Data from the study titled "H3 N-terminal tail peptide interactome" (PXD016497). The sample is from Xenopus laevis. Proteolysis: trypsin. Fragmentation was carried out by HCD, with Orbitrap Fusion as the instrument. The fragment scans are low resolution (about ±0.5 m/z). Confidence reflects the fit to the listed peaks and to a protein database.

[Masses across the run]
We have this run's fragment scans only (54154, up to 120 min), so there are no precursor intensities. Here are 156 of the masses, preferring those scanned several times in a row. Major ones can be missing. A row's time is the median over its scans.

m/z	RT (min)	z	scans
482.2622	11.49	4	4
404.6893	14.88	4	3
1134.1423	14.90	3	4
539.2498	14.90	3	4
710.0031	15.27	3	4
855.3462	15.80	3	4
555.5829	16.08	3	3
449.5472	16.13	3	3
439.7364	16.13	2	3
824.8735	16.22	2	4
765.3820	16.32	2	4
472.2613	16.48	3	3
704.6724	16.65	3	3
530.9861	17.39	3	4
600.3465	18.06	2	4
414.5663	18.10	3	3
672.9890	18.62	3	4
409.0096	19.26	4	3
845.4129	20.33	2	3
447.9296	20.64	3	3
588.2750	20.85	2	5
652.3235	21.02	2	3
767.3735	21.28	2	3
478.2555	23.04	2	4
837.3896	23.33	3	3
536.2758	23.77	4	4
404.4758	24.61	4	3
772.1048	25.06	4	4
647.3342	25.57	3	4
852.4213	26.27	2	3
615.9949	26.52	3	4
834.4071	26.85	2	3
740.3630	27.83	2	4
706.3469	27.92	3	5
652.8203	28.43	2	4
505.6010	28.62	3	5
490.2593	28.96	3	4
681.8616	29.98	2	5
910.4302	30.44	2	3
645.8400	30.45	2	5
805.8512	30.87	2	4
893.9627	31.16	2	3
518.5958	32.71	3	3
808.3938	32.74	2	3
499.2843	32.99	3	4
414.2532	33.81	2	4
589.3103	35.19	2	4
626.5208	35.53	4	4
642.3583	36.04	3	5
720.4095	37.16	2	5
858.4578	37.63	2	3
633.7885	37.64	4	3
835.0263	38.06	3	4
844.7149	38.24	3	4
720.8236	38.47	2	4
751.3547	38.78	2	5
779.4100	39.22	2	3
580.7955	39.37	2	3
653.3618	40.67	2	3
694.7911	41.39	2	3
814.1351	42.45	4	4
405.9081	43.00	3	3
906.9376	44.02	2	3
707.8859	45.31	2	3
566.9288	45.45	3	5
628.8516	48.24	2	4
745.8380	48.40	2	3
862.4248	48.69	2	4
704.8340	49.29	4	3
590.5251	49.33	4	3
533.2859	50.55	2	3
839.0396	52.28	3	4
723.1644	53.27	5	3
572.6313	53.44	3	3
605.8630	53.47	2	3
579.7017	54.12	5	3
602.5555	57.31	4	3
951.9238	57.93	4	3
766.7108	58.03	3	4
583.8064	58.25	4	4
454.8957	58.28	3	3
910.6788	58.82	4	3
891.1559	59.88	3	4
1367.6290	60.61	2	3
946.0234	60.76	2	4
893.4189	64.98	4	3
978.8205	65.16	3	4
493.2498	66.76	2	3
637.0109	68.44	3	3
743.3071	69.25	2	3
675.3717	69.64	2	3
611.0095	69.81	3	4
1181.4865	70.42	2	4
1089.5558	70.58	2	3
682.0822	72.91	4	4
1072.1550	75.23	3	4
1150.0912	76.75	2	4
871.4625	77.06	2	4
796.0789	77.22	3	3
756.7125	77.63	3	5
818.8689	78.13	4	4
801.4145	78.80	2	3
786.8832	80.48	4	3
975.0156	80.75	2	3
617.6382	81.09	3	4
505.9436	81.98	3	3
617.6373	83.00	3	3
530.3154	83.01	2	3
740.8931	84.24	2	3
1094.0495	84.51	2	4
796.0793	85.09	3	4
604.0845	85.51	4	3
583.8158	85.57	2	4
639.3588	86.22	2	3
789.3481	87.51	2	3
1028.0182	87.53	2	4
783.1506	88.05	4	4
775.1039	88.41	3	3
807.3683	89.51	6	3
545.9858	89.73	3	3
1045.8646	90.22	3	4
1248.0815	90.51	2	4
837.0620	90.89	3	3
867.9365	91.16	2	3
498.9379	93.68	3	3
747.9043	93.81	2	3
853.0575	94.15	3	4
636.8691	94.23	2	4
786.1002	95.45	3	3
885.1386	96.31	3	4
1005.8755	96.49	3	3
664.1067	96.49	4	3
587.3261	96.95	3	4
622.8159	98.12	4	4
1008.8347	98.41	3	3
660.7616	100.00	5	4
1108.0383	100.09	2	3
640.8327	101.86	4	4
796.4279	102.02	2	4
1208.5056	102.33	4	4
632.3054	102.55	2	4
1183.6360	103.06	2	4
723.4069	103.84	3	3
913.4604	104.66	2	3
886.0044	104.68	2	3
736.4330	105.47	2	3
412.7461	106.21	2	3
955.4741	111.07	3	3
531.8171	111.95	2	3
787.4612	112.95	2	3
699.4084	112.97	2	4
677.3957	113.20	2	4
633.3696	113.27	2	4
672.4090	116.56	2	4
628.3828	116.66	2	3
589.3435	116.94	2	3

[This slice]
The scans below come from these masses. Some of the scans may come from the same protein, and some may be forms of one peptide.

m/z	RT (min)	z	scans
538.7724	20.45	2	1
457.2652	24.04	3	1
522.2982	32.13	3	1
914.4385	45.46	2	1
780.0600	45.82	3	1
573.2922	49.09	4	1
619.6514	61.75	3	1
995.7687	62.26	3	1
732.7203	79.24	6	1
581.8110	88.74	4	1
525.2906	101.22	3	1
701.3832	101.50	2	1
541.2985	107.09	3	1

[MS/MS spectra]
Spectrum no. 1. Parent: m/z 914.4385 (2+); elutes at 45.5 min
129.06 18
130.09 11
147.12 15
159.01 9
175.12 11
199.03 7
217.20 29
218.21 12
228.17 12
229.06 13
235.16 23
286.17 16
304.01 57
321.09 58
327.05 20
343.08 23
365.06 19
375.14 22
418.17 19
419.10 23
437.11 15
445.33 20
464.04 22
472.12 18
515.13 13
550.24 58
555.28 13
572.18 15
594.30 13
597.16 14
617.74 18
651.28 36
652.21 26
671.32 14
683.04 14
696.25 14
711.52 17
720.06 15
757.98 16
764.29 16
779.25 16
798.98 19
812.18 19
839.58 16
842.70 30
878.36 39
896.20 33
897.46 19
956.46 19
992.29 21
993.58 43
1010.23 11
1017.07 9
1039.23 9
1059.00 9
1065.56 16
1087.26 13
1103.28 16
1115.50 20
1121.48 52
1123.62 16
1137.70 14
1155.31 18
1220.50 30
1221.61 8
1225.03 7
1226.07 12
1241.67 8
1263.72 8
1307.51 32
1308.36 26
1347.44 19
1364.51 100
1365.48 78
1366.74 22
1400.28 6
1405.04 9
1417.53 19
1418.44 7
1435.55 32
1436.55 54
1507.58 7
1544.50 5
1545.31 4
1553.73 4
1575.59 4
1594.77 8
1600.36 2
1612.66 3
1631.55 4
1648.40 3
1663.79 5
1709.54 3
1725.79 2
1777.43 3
Proposed peptide: FSSAAGSVENNLTSAASSK (confidence 99%)
Peak identities:
ion	m/z
y14	1364.51
y3	321.09
y6	550.24
b3-18	304.01
b15	1436.55
y11	1121.48
y9	878.36
y7	651.28
y13	1307.51
y15	1435.55
y12	1220.50
y13 iso1	1308.36
b4-18 or y4-17	375.14
b5	464.04
y10	992.29
b14-18 or y14-17	1347.44
a4	365.06
y1-18	129.06
y8	764.29
y1	147.12
b17	1594.77
y12 iso1	1221.61
b16	1507.58
y17-18	1575.59

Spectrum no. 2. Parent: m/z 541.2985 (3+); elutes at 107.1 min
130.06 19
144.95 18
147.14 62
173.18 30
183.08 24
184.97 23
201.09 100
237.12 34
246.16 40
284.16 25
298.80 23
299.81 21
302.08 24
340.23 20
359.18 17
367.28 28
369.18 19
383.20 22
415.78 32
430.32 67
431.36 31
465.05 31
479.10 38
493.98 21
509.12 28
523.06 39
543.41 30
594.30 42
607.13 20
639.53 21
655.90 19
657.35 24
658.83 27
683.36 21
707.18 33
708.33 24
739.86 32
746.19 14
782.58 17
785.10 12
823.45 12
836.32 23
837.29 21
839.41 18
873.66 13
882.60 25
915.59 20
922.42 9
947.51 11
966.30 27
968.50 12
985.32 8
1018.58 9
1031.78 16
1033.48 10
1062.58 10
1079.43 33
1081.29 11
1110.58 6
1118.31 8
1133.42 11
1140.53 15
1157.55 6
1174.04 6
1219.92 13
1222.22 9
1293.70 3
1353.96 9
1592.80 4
Proposed peptide: DLVHELEENIALVK (confidence 99%)
Peak identities:
ion	m/z
a2	201.09
y4	430.32
y1	147.14
b5	594.30
y2	246.16
b9	1079.43
y5	543.41
y6	657.35
b7	836.32
y8	915.59
y1-17	130.06
y3	359.18
y10	1157.55

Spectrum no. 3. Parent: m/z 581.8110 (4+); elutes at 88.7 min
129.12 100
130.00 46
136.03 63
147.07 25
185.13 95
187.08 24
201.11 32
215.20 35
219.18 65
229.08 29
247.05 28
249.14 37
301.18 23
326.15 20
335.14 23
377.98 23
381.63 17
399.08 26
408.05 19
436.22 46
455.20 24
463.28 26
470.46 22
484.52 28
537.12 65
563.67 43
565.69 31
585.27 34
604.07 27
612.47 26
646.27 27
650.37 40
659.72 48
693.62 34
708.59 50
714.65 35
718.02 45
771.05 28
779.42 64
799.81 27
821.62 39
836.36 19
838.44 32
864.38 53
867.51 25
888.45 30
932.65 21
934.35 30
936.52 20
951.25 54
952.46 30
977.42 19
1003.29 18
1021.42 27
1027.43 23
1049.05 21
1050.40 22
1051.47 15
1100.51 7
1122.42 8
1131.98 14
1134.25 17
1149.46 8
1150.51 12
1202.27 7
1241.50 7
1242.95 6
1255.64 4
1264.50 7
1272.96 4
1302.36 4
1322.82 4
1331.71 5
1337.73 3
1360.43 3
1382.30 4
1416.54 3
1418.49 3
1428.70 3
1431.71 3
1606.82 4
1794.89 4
Proposed peptide: VFSEKDDLLKQIEEITTTSK (confidence 99%)
Peak identities:
ion	m/z
y1-18	129.12
a2	219.18
y5	537.12
y7	779.42
b12^2	708.59
y4	436.22
y6	650.37
y18^3	693.62
b8	934.35
b2-18	229.08
b2	247.05
y9	1021.42
b4	463.28
y15^2	867.51
y1	147.07
y8^2	455.20
y3	335.14
y6^2	326.15
y10	1149.46

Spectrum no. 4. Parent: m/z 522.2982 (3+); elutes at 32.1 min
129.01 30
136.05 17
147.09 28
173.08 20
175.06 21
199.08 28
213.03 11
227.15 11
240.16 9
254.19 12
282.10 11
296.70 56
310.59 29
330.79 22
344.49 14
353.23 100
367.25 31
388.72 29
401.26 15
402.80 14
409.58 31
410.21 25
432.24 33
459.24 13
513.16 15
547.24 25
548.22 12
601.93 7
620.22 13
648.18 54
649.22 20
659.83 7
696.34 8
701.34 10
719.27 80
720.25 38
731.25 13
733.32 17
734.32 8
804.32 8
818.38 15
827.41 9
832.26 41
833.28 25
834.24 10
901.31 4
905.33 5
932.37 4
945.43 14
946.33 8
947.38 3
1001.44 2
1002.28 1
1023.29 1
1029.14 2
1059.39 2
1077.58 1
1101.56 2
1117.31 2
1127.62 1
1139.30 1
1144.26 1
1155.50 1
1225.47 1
Proposed peptide: HGKSPILIATDVASR (confidence 99%)
Peak identities:
ion	m/z
y7	719.27
y6	648.18
y8	832.26
y7 iso1	720.25
y4	432.24
b7^2	367.25
b6^2	310.59
y5	547.24
b4	410.21
y8 iso1	833.28
y1	175.06
y6 iso1	649.22
b7	733.32
y9	945.43
b6	620.22
b9^2	459.24
y5 iso1	548.22
b5^2	254.19
y7-18	701.34
b7 iso1	734.32
y9 iso1	946.33
b14^2	696.34

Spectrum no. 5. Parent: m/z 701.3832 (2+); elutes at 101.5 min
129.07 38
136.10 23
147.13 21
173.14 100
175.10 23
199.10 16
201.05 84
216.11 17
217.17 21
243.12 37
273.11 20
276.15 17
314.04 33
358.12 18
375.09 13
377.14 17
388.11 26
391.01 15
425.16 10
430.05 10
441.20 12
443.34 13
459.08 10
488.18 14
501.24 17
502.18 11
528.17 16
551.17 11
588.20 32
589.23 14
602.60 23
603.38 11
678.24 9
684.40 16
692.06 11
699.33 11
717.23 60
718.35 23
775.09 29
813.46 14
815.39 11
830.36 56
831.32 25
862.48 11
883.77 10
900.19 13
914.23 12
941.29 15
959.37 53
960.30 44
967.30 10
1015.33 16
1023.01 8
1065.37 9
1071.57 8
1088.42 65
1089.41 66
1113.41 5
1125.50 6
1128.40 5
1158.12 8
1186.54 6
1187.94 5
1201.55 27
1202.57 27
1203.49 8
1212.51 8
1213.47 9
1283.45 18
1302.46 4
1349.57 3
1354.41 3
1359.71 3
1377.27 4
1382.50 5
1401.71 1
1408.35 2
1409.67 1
Proposed peptide: SLIEELESLNVR (confidence 99%)
Peak identities:
ion	m/z
a2	173.14
b2	201.05
y9	1088.42
y6	717.23
y7	830.36
y8	959.37
b3	314.04
y5	588.20
y10	1201.55
y3	388.11
y7 iso1	831.32
y6 iso1	718.35
y1	175.10
y4	501.24
y5 iso1	589.23
b4-18	425.16
b10	1128.40

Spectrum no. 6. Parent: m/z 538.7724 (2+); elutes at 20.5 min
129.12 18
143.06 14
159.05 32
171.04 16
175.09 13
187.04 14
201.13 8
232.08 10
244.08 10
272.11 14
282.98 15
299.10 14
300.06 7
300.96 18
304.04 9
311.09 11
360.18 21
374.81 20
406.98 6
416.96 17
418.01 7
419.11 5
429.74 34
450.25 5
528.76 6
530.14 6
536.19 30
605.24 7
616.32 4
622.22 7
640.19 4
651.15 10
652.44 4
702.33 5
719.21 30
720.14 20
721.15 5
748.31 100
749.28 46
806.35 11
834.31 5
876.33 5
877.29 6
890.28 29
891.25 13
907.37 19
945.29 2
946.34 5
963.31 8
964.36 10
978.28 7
Proposed peptide: LSQPDTYPR (confidence 99%)
Peak identities:
ion	m/z
y6	748.31
y6 iso1	749.28
y7-18^2	429.74
y4	536.19
y6^2	374.81
y2	272.11
y1	175.09
b3-18	311.09
y5	651.15
b2	201.13
y8	963.31
y8-17	946.34
y7	876.33

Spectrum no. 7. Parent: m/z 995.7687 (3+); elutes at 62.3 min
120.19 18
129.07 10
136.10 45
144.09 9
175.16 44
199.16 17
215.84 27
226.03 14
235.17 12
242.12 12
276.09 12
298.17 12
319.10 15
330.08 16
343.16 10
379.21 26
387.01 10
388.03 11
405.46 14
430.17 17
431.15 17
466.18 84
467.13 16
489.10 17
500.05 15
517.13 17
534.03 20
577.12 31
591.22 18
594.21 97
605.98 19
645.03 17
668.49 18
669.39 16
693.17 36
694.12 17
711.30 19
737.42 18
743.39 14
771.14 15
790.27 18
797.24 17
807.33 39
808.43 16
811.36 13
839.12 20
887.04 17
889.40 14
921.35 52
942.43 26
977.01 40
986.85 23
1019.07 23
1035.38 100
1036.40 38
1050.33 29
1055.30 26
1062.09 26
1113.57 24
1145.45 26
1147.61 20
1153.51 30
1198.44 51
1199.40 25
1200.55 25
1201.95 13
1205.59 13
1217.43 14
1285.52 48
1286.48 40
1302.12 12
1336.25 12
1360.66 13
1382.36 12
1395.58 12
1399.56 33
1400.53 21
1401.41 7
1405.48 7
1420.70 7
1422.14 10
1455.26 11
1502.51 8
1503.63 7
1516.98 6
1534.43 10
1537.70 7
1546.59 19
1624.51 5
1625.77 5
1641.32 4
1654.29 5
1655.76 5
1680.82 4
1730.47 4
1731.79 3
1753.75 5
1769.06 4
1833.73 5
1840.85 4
Proposed peptide: SQNGFGAQNYNGNSFNSYNNNVQSGFR (confidence 99%)
Peak identities:
ion	m/z
y9	1035.38
y5	594.21
y4	466.18
y8	921.35
y10	1198.44
y11	1285.52
immonium Y	136.10
y1	175.16
y11 iso1	1286.48
y7	807.33
y9 iso1	1036.40
y6	693.17
y12	1399.56
y20-18^2 or a11	1153.51
b10-17	1050.33
y3	379.21
y10 iso1	1199.40
y12 iso1	1400.53
b14-18^2	711.30
y13	1546.59
b8	790.27
b6	591.22
y6 iso1	694.12
b5-17	517.13
y4 iso1	467.13
b3	330.08
y7 iso1	808.43
y22-18^2	1217.43
b4	387.01

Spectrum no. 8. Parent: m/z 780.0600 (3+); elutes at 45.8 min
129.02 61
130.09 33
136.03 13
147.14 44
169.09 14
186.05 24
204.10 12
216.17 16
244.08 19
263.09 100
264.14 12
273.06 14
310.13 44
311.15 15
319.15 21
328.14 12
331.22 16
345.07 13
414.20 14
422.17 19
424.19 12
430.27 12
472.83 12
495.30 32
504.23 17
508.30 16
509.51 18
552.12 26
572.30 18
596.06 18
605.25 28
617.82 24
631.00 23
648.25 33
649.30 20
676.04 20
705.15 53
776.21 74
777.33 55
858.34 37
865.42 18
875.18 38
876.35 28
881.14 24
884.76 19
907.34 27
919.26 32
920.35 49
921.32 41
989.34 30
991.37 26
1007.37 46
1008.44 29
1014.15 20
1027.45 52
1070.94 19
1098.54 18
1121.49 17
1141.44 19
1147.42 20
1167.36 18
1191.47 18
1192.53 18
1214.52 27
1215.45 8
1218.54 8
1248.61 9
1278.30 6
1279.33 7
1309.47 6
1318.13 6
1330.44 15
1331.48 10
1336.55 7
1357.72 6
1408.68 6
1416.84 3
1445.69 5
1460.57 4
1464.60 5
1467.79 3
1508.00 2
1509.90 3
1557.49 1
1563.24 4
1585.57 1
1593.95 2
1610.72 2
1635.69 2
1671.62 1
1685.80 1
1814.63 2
Proposed peptide: SLAVHPDSVTIASGQVAGNSQDGK (confidence 99%)
Peak identities:
ion	m/z
y8	776.21
y1-18	129.02
y7	705.15
b10	1007.37
y1	147.14
y9	875.18
y18-18^2 or y9-17	858.34
y6	648.25
b10-18	989.34
b10 iso1	1008.44
b6	605.25
y19-17^2 or y19-18^2	907.34
y2-18 or b4^2	186.05
y3	319.15
y12	1147.42
a3	244.08
b12^2	596.06
b12	1191.47
b10^2	504.23
b5	508.30
y2	204.10
y13	1218.54
b15-18	1445.69

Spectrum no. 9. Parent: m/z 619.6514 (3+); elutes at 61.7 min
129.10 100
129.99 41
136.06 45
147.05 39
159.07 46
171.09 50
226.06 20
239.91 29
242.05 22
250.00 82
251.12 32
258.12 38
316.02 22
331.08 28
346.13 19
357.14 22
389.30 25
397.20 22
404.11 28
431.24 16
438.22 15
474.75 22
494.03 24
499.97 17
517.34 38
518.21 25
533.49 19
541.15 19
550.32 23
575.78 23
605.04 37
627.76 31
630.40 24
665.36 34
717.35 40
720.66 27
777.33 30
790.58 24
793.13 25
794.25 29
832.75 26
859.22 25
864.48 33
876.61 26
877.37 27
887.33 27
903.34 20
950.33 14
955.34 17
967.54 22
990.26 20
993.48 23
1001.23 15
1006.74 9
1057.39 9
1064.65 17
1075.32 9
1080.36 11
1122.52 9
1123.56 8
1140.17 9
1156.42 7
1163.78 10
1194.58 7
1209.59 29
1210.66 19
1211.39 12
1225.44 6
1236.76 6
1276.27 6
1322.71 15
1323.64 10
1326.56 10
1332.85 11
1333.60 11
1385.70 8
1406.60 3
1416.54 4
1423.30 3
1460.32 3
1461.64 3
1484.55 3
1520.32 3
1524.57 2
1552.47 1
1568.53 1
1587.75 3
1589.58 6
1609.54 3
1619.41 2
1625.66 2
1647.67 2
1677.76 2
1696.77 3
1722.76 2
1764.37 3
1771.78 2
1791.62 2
Proposed peptide: NYEQLSEESFILTRK (confidence 99%)
Peak identities:
ion	m/z
y1-18	129.10
a2	250.00
immonium Y	136.06
y1	147.05
y4	517.34
y10^2 or b10-18^2	605.04
y7	864.48
y6	777.33
y10	1209.59
y3	404.11
y6^2	389.30
y13^2	790.58
y5	630.40
y8	993.48
b9^2	541.15
y10 iso1	1210.66
y11	1322.71
b9	1080.36
y11 iso1	1323.64
y9	1122.52
y9 iso1	1123.56

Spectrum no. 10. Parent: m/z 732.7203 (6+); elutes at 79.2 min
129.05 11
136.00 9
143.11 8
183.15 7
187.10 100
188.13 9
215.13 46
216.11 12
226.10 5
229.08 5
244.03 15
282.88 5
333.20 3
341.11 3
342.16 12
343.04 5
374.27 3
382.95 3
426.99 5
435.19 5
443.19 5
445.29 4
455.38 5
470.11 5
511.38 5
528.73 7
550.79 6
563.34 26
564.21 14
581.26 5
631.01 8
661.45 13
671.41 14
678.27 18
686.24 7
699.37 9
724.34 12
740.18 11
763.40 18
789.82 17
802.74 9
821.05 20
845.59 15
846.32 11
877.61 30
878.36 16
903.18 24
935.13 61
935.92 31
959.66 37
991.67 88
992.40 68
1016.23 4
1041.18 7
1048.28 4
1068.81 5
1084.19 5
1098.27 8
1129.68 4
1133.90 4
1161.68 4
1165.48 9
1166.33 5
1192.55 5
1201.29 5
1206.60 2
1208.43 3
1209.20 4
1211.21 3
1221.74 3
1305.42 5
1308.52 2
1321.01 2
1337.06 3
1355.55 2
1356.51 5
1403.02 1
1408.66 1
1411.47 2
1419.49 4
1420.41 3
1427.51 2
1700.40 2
Proposed peptide: none found

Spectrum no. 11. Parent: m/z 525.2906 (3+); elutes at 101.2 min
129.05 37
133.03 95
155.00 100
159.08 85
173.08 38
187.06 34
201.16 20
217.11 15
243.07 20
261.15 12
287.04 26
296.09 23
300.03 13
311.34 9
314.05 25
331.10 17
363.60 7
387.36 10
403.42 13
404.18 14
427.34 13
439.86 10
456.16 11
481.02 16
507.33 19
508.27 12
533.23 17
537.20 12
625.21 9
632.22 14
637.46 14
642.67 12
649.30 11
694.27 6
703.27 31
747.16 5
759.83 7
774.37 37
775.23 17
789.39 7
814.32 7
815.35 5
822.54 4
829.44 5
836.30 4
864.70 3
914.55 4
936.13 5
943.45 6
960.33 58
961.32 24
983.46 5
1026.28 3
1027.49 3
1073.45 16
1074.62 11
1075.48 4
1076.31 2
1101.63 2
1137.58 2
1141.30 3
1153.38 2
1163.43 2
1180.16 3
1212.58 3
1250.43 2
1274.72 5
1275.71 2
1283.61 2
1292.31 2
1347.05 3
Proposed peptide: DALTVIWAAVEKEK isolated at M+1 (confidence 90%)
Peak identities:
ion	m/z
immonium W	159.08
y8	960.33
y1-18	129.05
y7	774.37
b2	187.06
y6	703.27
y8 iso1	961.32
b4^2	201.16
y7 iso1	775.23
y4	533.23
y9	1073.45
y5	632.22
y11^2	637.46
y3	404.18
b3	300.03
y9^2	537.20
b12^2	649.30
y9 iso1	1074.62
y8-17	943.45
y12^2	694.27

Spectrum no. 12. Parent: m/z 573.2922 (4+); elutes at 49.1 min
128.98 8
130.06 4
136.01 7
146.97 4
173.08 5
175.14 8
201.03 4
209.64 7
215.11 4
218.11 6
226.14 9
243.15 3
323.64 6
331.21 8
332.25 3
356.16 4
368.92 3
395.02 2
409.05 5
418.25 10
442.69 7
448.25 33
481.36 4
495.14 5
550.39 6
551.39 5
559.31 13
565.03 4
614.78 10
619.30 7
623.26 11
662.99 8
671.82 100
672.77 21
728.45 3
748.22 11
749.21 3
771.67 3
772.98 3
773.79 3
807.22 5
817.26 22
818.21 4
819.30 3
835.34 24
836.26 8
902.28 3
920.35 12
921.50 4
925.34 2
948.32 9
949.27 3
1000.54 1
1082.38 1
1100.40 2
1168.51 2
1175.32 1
Proposed peptide: YRDLAESLPQQEVDLDSRR (confidence 99%)
Peak identities:
ion	m/z
y11^2	671.82
y11^3	448.25
b7	835.34
b7-18	817.26
y9^2	559.31
y10^2	623.26
b6	748.22
y10-17^2 or y10-18^2	614.78
y3	418.25
b8	948.32
y11-18^2	662.99
y1	175.14
y2	331.21
b7 iso1	836.26
y3^2	209.64
b5	619.30
y5^2	323.64
b3^2	218.11
b7-18 iso1	818.21
y12^2	728.45
b6 iso1	749.21
b8 iso1	949.27

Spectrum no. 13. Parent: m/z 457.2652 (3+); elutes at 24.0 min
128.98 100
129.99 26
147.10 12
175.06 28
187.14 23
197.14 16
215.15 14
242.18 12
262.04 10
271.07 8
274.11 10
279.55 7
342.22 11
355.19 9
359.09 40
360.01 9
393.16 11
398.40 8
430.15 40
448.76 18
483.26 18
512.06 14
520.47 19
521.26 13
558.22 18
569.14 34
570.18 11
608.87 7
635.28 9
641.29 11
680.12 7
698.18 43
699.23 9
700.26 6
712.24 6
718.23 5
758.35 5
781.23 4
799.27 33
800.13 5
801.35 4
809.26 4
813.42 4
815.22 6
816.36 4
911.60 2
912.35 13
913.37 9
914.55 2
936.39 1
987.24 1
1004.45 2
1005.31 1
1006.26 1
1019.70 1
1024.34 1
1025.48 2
Proposed peptide: (ac)-SSLKPSGLKAPSR (confidence 99%)
Peak identities:
ion	m/z
y3	359.09
y4	430.15
y1	175.06
y5	558.22
y9	912.35
y2	262.04
y3 iso1	360.01
y9 iso1	913.37
y5^2	279.55

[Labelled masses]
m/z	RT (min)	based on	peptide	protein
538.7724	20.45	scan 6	LSQPDTYPR	Gem-associated protein 8 (A0A974DI17)
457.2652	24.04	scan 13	(ac)-SSLKPSGLKAPSR	clip1.S
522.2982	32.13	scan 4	HGKSPILIATDVASR	Probable ATP-dependent RNA helicase DDX5 (A0A974BU70)
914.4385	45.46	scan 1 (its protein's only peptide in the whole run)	FSSAAGSVENNLTSAASSK	Formin homology 2 domain containing 1 (A0A974HP20) (rests on one peptide)
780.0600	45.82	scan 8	SLAVHPDSVTIASGQVAGNSQDGK	eml2.L
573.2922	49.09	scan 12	YRDLAESLPQQEVDLDSRR	mcmbp
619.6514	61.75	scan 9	NYEQLSEESFILTRK	clip1.S
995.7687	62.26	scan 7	SQNGFGAQNYNGNSFNSYNNNVQSGFR	Probable ATP-dependent RNA helicase DDX5 (A0A974BU70)
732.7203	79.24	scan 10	unknown	-
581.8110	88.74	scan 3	VFSEKDDLLKQIEEITTTSK	clip1.S
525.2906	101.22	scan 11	DALTVIWAAVEKEK isolated at M+1	clip1.S
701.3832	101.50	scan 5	SLIEELESLNVR	clip1.S
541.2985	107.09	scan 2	DLVHELEENIALVK	clip1.S

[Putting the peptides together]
- Scans 2, 3, 5, 9, 11 and 13: 6 peptides of CAP-Gly domain-containing linker protein 1 isoform X1 (clip1.S, A0A8J1M4S7). These scans cover residues 2-14, 968-981, 1386-1399, 1581-1600, 1689-1700 and 1935-1949 of its 2363 residues.
- Scans 4 and 7: 2 peptides of Probable ATP-dependent RNA helicase DDX5 (XELAEV_18046869mg, A0A974BU70). These scans cover residues 433-447 and 573-599 of its 655 residues.